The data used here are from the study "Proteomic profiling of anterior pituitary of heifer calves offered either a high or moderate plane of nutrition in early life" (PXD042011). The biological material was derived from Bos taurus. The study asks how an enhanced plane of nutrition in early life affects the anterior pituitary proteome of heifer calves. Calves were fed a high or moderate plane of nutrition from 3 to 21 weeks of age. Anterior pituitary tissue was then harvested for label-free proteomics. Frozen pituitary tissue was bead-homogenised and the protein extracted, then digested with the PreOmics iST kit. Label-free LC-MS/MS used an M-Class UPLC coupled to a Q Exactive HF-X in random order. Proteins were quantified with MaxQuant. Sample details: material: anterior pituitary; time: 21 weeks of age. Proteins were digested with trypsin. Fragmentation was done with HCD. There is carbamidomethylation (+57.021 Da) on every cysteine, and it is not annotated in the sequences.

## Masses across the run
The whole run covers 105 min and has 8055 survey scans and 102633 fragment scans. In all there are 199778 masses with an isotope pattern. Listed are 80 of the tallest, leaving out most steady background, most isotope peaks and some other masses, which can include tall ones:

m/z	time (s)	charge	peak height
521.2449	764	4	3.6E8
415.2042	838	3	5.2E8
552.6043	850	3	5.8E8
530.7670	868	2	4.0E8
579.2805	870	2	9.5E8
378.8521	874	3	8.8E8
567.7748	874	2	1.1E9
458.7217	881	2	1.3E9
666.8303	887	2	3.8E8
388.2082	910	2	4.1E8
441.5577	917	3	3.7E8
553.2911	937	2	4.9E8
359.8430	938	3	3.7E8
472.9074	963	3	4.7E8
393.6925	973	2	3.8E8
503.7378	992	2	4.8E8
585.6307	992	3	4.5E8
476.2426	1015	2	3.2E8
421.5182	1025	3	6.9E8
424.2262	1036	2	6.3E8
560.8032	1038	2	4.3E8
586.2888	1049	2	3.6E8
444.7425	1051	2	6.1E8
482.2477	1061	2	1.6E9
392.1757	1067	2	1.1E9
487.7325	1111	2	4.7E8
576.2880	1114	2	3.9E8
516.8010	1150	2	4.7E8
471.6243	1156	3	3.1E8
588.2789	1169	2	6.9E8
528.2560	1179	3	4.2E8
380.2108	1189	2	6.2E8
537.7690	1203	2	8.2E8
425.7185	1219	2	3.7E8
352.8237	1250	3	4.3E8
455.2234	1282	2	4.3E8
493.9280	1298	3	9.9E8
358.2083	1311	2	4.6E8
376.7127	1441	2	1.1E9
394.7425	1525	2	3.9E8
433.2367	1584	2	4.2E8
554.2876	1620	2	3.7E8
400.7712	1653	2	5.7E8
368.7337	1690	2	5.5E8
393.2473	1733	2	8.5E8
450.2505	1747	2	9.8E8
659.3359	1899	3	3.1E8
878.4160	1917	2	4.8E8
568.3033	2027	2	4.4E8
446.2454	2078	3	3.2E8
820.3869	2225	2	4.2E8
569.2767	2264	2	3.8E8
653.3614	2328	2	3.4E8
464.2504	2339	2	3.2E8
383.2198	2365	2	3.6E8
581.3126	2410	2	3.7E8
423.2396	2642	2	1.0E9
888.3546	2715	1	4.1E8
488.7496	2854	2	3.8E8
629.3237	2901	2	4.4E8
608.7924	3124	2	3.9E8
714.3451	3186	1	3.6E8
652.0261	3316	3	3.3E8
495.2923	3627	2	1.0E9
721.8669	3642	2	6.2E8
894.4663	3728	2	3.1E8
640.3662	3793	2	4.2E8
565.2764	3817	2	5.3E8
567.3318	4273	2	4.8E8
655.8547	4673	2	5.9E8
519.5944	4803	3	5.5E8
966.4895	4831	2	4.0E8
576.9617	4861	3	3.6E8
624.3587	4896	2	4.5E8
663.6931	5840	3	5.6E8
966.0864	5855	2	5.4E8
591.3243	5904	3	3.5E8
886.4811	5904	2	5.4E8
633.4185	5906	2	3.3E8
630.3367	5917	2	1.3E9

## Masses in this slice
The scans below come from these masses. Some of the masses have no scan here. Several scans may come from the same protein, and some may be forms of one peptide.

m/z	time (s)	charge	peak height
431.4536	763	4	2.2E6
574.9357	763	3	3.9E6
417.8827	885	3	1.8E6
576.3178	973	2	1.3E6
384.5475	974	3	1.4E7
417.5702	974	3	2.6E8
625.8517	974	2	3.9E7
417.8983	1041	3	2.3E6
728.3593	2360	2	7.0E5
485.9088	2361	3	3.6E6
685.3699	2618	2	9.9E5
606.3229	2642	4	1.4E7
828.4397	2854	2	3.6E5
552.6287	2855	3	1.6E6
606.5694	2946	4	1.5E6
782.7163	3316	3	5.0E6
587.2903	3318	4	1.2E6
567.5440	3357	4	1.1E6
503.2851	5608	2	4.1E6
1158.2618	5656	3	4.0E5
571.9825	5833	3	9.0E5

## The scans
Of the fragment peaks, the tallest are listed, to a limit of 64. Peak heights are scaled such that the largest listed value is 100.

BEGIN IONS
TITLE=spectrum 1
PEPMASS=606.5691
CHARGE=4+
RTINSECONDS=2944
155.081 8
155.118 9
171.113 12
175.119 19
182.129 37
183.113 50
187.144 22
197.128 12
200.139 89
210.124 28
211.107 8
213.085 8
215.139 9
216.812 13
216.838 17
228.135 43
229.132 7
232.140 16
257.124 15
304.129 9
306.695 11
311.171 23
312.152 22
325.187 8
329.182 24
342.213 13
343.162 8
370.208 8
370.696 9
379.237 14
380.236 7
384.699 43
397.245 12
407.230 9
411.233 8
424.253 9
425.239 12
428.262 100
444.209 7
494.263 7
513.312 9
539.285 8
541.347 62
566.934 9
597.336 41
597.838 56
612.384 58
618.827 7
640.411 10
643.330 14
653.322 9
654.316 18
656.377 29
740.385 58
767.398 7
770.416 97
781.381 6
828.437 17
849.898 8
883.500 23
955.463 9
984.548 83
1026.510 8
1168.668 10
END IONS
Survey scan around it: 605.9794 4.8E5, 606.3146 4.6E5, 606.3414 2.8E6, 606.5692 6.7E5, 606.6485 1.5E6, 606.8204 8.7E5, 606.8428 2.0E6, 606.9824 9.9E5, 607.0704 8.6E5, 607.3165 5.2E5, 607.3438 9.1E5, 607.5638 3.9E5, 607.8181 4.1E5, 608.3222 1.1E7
Best candidate: RGWRPN[Deamidated]SREDSVEAGLPLQVR
How sure: 0.70
Not ruled out: something unlisted (0.30)
Fragment matches:
mz,ion
175.119,y1
306.695,y5++
384.699,b6++
539.285,b4-NH3
566.934,b15+++
612.384,y5
828.437,y15++
849.898,b15++
1168.668,y11

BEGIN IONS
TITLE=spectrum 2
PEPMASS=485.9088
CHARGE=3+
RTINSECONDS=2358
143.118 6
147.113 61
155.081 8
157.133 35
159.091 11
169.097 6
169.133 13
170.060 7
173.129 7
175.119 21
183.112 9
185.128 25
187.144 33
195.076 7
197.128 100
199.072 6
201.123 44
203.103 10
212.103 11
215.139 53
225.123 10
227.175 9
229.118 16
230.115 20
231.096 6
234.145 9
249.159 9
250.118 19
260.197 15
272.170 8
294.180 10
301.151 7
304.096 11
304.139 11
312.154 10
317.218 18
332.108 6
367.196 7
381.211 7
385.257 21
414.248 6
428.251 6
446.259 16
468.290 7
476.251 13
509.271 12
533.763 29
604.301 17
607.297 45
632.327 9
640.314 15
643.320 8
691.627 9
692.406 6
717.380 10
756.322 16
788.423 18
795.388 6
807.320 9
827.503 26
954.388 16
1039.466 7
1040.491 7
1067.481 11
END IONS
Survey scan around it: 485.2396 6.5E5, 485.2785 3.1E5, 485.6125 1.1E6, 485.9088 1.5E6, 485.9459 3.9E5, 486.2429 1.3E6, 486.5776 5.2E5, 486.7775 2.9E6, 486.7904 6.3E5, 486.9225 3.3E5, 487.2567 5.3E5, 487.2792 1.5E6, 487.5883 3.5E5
Best candidate: EIFDRYGEEGLK
How sure: 0.99
Fragment matches:
mz,ion
147.113,y1
215.139,a2
225.123,b2-H2O
260.197,y2
317.218,y3
428.251,y4-H2O
446.259,y4
476.251,y8++
533.763,y9++
607.297,y10++
632.327,y6
643.320,b5-H2O
795.388,y7

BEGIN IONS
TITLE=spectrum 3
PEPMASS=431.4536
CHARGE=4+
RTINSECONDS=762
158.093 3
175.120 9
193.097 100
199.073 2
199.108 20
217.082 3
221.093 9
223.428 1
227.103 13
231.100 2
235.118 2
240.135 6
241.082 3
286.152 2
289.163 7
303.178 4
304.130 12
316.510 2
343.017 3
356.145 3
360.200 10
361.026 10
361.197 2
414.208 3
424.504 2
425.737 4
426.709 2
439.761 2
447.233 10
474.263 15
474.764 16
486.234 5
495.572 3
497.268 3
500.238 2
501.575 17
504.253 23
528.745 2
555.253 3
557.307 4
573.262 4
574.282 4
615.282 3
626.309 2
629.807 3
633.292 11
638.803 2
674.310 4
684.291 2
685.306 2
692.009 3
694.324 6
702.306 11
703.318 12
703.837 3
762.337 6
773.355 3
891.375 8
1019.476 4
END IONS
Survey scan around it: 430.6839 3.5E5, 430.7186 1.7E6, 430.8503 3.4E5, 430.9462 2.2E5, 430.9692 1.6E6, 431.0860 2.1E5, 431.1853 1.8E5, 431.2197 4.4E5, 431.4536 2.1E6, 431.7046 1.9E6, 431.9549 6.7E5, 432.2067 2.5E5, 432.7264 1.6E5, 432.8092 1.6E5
Best candidate: GYPEEKKEEEGSANR
How sure: 0.99
Fragment matches:
mz,ion
158.093,y1-NH3
175.120,y1
193.097,a2
199.108,internal PE-CO
221.093,b2
227.103,internal PE
289.163,y2
356.145,internal PEE
360.200,y3
447.233,y4
486.234,y5-H2O
501.575,y13+++
504.253,y5
574.282,y10++
615.282,y6-H2O
629.807,y11-H2O++
633.292,y6
638.803,y11++
694.324,y12-H2O++
703.318,y12++
762.337,y7
891.375,y8
1019.476,y9

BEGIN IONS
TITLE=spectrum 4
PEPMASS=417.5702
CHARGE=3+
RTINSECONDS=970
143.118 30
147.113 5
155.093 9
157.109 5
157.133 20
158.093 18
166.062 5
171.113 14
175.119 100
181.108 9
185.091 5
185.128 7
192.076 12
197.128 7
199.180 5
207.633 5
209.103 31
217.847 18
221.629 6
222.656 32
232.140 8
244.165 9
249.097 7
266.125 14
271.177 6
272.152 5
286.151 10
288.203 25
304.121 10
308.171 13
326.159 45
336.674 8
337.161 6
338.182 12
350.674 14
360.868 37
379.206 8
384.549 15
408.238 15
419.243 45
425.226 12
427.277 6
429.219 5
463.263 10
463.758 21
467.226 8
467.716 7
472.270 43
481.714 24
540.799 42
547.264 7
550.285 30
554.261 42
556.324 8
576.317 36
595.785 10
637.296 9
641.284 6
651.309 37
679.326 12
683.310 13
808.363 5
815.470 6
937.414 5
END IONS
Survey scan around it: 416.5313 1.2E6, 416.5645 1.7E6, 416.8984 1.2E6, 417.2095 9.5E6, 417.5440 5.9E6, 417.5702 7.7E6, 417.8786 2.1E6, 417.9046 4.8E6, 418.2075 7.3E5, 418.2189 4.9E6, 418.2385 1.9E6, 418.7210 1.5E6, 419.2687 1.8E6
Best candidate: VAHQLEELRR
How sure: 0.99
Fragment matches:
mz,ion
143.118,a2
157.109,y1-H2O
158.093,y1-NH3
171.113,b2
175.119,y1
222.656,y3++
308.171,b3
337.161,internal AHQ
360.868,y8+++
379.206,internal HQL
384.549,y9+++
408.238,y6++
427.277,y3-NH3
463.263,y7-H2O++
463.758,y7-NH3++
472.270,y7++
540.799,y8++
556.324,y4-NH3
576.317,y9++
815.470,y6

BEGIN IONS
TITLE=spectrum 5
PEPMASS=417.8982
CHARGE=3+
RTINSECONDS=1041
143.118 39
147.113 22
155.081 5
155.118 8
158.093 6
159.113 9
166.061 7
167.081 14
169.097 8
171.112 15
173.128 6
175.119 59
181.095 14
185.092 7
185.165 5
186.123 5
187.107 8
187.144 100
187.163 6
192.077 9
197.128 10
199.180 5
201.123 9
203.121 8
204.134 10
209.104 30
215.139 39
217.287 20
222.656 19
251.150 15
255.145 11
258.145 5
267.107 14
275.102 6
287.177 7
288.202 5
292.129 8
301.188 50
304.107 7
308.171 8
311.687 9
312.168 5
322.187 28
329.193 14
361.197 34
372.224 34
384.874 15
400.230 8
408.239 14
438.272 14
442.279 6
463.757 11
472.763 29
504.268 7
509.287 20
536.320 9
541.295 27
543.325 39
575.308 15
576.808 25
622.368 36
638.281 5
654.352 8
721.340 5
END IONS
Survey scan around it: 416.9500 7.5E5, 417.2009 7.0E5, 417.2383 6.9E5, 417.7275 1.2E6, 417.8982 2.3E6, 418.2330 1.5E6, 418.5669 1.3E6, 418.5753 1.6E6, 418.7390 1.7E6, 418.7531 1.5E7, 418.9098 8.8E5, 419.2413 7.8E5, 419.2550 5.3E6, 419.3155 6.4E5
Relative to scan 4, the neutral mass is about 0.98 Da heavier. The peaks in common include that scan's b2, b3, y1, y3++ and y6++. Shifted by that mass, divided by the ion's charge: scan 4's y7++ to 472.763, y8++ to 541.295, y8+++ to 361.197, y9++ to 576.808, y9+++ to 384.874.
Best candidate: VAHQ[Deamidated]LEELRR
How sure: 0.99
Fragment matches:
mz,ion
143.118,a2
158.093,y1-NH3
171.112,b2
175.119,y1
222.656,y3++
287.177,y4++
308.171,b3
361.197,y8+++
384.874,y9+++
408.239,y6++
463.757,y7-H2O++
472.763,y7++
541.295,y8++
576.808,y9++

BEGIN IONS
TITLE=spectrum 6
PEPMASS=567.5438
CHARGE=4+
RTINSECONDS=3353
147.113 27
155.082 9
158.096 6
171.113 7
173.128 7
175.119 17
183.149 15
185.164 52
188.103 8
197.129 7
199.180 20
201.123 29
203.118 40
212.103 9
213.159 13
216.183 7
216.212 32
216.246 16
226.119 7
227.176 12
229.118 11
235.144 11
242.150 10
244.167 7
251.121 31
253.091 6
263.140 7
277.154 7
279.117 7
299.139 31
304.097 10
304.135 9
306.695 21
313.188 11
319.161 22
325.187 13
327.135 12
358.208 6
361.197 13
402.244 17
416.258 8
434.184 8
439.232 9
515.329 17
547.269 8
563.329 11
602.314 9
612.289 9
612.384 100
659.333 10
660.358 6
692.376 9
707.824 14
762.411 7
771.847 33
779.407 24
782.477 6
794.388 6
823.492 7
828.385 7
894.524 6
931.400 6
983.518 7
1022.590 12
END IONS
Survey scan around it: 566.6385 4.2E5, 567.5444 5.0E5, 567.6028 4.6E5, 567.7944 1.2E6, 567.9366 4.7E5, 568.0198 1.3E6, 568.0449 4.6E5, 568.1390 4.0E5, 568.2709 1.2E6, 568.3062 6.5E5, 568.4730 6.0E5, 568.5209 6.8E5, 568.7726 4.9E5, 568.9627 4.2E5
Best candidate: GWRPN[Deamidated]SREDSVEAGLPLQVR
How sure: 0.85
Not ruled out: something unlisted (0.15)
Fragment matches:
mz,ion
175.119,y1
242.150,internal AGL
306.695,y5++
402.244,y3
515.329,y4
612.289,b5
612.384,y5
707.824,b12++
771.847,b14++
782.477,y7
828.385,b15++

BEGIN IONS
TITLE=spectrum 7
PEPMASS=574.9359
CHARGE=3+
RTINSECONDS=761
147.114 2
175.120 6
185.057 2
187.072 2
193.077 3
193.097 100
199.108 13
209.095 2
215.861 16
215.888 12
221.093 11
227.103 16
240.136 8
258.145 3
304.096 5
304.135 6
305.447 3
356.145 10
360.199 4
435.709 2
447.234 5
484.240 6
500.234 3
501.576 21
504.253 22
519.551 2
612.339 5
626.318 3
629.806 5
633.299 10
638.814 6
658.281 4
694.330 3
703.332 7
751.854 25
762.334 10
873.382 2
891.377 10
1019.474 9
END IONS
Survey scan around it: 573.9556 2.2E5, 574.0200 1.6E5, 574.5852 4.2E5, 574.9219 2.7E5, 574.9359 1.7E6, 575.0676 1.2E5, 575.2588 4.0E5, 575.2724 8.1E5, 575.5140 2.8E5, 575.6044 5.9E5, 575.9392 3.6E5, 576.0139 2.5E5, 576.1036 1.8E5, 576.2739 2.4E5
Same neutral mass as scan 3, in a different charge state and at about the same time. The peaks in common include scan 3's y5, y6, y7, y8, y9, y11++, y12++ and y13+++.
Best candidate: GYPEEKKEEEGSANR
How sure: 0.99
Fragment matches:
mz,ion
175.120,y1
187.072,internal EG
193.097,a2
199.108,internal PE-CO
221.093,b2
227.103,internal PE
240.136,internal EK-H2O
258.145,internal EK
356.145,internal PEE
360.199,y3
447.234,y4
484.240,internal PEEK
501.576,y13+++
504.253,y5
612.339,internal PEEKK
629.806,y11-H2O++
633.299,y6
638.814,y11++
694.330,y12-H2O++
703.332,y12++
751.854,y13++
762.334,y7
873.382,y8-H2O
891.377,y8
1019.474,y9

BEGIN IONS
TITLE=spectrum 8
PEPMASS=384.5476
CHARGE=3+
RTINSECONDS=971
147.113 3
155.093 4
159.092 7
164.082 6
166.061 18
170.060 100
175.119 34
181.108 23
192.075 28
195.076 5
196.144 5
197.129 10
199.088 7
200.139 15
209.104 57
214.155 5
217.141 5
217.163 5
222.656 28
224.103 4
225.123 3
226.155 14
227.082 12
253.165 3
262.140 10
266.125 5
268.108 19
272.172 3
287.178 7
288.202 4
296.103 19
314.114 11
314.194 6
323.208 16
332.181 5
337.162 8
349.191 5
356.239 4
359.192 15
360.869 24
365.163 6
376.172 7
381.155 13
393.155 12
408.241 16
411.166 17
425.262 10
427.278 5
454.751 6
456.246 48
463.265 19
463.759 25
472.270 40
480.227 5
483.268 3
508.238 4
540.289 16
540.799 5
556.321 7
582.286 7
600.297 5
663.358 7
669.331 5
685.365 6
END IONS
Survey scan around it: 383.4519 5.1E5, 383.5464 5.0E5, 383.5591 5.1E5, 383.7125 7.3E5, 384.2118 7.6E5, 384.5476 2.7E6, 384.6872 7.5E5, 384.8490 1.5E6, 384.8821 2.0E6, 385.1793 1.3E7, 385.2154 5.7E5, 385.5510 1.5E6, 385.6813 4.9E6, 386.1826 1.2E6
Against scan 4, the neutral mass is about 99.07 Da lighter. The two peak together, so the shorter may have broken off the longer in the ion source. Shared peaks include scan 4's y1, y3++, y6++, y7++, y8++ and y8+++. Shifted by that mass: that scan's b3 to 209.104 (b2 here).
Best candidate: AHQLEELRR
How sure: 0.99
Fragment matches:
mz,ion
175.119,y1
181.108,a2
209.104,b2
222.656,y3++
287.178,y4++
314.194,y2-NH3
337.162,b3
360.869,y8+++
408.241,y6++
427.278,y3-NH3
463.265,y7-H2O++
463.759,y7-NH3++
472.270,y7++
540.799,y8++
556.321,y4-NH3
685.365,y5-NH3

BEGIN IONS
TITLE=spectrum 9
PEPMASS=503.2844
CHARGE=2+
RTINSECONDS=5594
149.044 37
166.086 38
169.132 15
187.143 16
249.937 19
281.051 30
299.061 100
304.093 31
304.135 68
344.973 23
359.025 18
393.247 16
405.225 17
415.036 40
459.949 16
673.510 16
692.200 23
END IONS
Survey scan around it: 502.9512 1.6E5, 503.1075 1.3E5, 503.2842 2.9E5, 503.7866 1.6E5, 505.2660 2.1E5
Best candidate: QELLEVFK
How sure: 0.60
Not ruled out: something unlisted (0.40)
Fragment matches:
mz,ion
393.247,y3

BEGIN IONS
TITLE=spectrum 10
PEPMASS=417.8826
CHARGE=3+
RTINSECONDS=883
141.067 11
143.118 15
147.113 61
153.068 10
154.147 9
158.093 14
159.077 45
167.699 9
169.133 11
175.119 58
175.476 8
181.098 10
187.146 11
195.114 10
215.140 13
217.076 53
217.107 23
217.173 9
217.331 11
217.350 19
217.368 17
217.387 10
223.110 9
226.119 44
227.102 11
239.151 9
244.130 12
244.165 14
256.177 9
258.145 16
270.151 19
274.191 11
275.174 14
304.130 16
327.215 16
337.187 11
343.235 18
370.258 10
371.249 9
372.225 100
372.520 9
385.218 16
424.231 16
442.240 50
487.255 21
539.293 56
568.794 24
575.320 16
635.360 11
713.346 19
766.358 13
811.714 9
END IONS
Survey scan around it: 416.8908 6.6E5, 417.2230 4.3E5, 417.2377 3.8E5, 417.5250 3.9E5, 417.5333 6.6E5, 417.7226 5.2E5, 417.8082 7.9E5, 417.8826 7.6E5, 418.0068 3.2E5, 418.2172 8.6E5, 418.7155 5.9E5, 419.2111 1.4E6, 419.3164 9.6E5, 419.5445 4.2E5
Best candidate: GLRDPPEDPQK
How sure: 0.99
Fragment matches:
mz,ion
143.118,a2
147.113,y1
244.130,y4++
258.145,y2-NH3
270.151,b5++
275.174,y2
327.215,b3
372.225,y3
385.218,internal LRD
424.231,b4-H2O
442.240,b4
487.255,y4
539.293,b5
713.346,y6

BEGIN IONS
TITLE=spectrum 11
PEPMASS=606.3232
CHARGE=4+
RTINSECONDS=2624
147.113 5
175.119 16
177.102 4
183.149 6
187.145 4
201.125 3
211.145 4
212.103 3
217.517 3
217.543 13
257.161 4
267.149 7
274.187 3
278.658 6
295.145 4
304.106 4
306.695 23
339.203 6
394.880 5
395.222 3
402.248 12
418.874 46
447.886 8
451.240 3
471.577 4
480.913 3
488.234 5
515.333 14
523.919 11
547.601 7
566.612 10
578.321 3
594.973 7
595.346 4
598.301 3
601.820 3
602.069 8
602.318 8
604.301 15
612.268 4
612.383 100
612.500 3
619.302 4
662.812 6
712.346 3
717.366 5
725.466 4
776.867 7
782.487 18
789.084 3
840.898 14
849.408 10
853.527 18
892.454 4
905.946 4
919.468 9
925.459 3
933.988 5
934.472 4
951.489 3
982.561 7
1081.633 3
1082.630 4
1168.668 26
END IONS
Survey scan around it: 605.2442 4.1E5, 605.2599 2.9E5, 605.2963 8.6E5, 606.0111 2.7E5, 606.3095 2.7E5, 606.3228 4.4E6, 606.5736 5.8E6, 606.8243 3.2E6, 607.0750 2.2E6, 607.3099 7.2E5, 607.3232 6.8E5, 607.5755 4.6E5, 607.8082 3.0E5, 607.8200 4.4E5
Relative to scan 6, this peptide measures about 155.12 Da heavier. The peaks in common include that scan's y1, y3, y4, y5, y5++ and y7. Shifted by that mass, divided by the ion's charge: that scan's b14++ to 849.408 (b15++ here), b15++ to 905.946 (b16++ here).
Best candidate: RGWRPNSREDSVEAGLPLQVR
How sure: 0.99
Fragment matches:
mz,ion
175.119,y1
183.149,internal LP-CO
211.145,internal LP
212.103,internal PN
257.161,y2-NH3
274.187,y2
278.658,b4++
306.695,y5++
339.203,internal PLQ
402.248,y3
418.874,b10+++
447.886,b11+++
480.913,b12+++
515.333,y4
523.919,b13+++
547.601,b14+++
566.612,b15+++
601.820,precursor-H2O++++
602.069,precursor-NH3++++
602.318,precursor-NH3++++ M+1
604.301,b16+++
612.383,y5
662.812,b11-NH3++
712.346,b12-NH3++
725.466,y6
776.867,b13-NH3++
782.487,y7
840.898,b15-NH3++
849.408,b15++
853.527,y8
905.946,b16++
933.988,y17++
982.561,y9
1081.633,y10
1082.630,y10 M+1
1168.668,y11

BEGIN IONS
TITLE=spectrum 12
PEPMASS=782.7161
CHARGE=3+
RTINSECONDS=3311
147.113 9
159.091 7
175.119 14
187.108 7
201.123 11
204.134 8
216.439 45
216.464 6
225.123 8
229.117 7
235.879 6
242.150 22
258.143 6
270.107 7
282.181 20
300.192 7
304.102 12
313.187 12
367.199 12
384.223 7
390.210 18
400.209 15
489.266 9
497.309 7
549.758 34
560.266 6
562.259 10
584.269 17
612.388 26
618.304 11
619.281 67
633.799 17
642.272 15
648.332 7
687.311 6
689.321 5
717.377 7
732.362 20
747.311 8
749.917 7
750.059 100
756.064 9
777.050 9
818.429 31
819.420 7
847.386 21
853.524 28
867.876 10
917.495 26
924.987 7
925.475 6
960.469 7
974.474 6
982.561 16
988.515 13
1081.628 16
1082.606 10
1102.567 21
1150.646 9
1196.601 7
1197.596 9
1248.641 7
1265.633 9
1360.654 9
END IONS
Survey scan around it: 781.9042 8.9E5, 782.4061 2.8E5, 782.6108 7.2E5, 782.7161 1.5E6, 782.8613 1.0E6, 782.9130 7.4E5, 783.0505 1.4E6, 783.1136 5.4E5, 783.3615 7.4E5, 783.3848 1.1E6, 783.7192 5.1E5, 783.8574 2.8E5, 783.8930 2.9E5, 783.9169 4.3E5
Compared with scan 11, the neutral mass is about 76.14 Da lighter. Shared peaks include that scan's y1, y5, y8, y9 and y10. Shifted by that mass, divided by the ion's charge: scan 11's b16++ to 867.876 (b15++ here).
Best candidate: GWRPNSREDS[Phospho]VEAGLPLQVR
How sure: 0.90
Fragment matches:
mz,ion
159.091,imm W
175.119,y1
242.150,internal AGL
400.209,b3
549.758,b9++
584.269,b10-H3PO4++
612.388,y5
633.799,b11-H3PO4++
747.311,b12++
750.059,precursor-H3PO4+++
777.050,precursor-NH3+++
819.420,y15-H3PO4++
853.524,y8
867.876,b15++
924.987,y17-H3PO4++
982.561,y9
1081.628,y10
1150.646,y11-H3PO4
1248.641,y11

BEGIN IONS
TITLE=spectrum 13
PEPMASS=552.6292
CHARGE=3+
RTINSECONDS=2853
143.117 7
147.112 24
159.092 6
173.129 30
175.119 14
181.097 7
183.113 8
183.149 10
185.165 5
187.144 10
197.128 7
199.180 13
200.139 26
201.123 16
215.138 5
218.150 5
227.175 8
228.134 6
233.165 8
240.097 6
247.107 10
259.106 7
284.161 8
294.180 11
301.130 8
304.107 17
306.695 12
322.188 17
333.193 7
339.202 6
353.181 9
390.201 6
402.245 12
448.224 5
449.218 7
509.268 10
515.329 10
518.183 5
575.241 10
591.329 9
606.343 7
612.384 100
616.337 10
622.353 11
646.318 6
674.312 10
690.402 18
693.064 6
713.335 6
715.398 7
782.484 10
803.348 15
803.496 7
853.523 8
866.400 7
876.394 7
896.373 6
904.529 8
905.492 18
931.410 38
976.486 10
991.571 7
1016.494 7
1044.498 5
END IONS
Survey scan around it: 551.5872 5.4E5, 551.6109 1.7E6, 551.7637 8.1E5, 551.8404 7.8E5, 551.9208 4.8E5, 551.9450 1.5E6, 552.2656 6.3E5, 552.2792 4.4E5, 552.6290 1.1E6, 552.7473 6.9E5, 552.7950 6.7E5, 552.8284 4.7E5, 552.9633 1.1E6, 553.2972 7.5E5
Relative to scan 11, this peptide measures about 766.40 Da lighter. Shared peaks include that scan's y1, y3, y4, y5, y5++, y7 and y8.
Best candidate: SREDSVEAGLPLQVR
How sure: 0.99
Fragment matches:
mz,ion
175.119,y1
306.695,y5++
339.202,internal PLQ
402.245,y3
515.329,y4
575.241,b5
612.384,y5
646.318,a6
674.312,b6
782.484,y7
803.348,b7
853.523,y8
931.410,b9
1016.494,a10
1044.498,b10

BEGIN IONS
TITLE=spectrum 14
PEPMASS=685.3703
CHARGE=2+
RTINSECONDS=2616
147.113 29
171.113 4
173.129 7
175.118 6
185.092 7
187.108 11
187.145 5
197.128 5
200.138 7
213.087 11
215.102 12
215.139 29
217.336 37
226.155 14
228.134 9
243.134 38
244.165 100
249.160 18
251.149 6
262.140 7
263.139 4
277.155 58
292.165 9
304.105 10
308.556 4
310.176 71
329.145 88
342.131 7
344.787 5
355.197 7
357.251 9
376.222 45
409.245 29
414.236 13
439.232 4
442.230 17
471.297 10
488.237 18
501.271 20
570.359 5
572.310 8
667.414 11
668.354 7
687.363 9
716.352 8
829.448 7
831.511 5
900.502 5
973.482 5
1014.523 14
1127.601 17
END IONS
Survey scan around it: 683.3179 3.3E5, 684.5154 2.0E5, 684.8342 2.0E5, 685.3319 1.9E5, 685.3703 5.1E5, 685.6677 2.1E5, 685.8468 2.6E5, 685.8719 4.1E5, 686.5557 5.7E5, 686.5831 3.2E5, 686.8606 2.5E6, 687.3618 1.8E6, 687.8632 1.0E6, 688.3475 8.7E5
Best candidate: LELGGALNTPQEK
How sure: 0.99
Fragment matches:
mz,ion
147.113,y1
215.139,a2
228.134,internal LGG
243.134,b2
442.230,y8-NH3++
501.271,y4
716.352,y6
829.448,y7
1014.523,y10
1127.601,y11

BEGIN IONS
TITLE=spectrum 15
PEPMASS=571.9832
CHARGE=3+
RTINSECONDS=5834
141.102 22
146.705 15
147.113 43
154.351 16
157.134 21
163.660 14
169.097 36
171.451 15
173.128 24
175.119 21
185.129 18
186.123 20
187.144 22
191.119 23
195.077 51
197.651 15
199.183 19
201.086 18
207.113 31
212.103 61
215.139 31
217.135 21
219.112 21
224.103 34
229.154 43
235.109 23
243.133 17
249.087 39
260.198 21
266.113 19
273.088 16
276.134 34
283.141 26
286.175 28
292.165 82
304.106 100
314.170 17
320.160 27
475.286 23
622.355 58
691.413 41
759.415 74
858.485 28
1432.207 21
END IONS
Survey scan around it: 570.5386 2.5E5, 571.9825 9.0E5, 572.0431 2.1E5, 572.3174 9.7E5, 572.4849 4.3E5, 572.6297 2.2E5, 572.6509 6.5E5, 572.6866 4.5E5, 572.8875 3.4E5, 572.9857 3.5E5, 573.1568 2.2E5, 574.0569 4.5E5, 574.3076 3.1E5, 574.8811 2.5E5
Best candidate: NPALEAFLVHFSQLK
How sure: 0.99
Fragment matches:
mz,ion
147.113,y1
195.077,b2-NH3
212.103,b2
260.198,y2
266.113,b3-NH3
283.141,b3
314.170,internal ALE
475.286,y4
622.355,y5
759.415,y6
858.485,y7

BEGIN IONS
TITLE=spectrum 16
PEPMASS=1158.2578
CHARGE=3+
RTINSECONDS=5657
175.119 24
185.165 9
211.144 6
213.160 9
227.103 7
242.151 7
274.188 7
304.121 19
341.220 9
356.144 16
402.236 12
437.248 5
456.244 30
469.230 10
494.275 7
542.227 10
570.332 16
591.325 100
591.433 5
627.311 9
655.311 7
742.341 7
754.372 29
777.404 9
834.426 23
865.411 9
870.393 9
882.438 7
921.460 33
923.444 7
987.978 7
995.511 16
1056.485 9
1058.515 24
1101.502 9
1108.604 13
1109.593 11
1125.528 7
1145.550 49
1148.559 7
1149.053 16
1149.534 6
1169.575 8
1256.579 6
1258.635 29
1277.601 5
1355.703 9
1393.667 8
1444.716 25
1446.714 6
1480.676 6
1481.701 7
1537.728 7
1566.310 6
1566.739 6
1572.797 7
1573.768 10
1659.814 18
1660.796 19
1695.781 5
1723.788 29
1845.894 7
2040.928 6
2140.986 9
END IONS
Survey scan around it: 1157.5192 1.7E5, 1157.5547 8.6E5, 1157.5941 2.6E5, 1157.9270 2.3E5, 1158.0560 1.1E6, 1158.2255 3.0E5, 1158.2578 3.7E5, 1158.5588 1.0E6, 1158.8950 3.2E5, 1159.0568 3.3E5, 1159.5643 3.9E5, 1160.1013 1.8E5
Best candidate: unassigned
Part of the spectrum fits: LPEEWSQWLSHSGWPGYVR, charge 2, m/z 1157.56; its peaks: y1 175.119, b2 211.144, y2 274.188, y3 437.248, b4 469.230, y4 494.275, y5 591.325, b5 655.311, b6 742.341, y6 777.404, y7 834.426, b7 870.393, y8 921.460, b8 1056.485, y9 1058.515, y10 1145.550, y11 1258.635, y12 1444.716, b12 1480.676, b14 1723.788, b17 2040.928

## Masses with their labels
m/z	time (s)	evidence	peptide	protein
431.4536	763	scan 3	GYPEEKKEEEGSANR	CHGA
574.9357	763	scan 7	GYPEEKKEEEGSANR	CHGA
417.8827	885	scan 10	GLRDPPEDPQK	TOR1AIP2
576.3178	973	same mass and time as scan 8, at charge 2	AHQLEELRR	CHGA
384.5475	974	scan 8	AHQLEELRR	CHGA
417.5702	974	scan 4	VAHQLEELRR	CHGA
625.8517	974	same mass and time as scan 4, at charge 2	VAHQLEELRR	CHGA
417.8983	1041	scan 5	VAHQ[Deamidated]LEELRR	CHGA
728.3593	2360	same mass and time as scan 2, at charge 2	EIFDRYGEEGLK	DNAJB1
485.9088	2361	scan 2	EIFDRYGEEGLK	DNAJB1
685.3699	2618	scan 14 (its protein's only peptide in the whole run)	LELGGALNTPQEK	BBS7 (rests on one peptide)
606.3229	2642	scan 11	RGWRPNSREDSVEAGLPLQVR	CHGA
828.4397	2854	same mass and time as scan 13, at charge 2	SREDSVEAGLPLQVR	CHGA
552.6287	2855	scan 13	SREDSVEAGLPLQVR	CHGA
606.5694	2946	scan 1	RGWRPN[Deamidated]SREDSVEAGLPLQVR (uncertain)	CHGA, if the peptide is right
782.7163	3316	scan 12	GWRPNSREDS[Phospho]VEAGLPLQVR	CHGA
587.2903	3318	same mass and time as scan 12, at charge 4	GWRPNSREDS[Phospho]VEAGLPLQVR	CHGA
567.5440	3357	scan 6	GWRPN[Deamidated]SREDSVEAGLPLQVR	CHGA
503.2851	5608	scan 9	QELLEVFK (uncertain)	LSG1, if the peptide is right
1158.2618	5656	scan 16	unassigned	-
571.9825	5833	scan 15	NPALEAFLVHFSQLK	TOR1AIP2

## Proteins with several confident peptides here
- Scans 3, 4, 5, 6, 7, 8, 11, 12 and 13: 6 peptides of Chromogranin-A (CHGA, P05059). These scans cover residues 384-419 and 439-448 of its 449 residues. Scan 1 may belong here too.
- Scans 10 and 15: 2 peptides of TOR1AIP2 protein (TOR1AIP2, A5PKH0). These scans cover residues 5-15 and 248-262 of its 469 residues.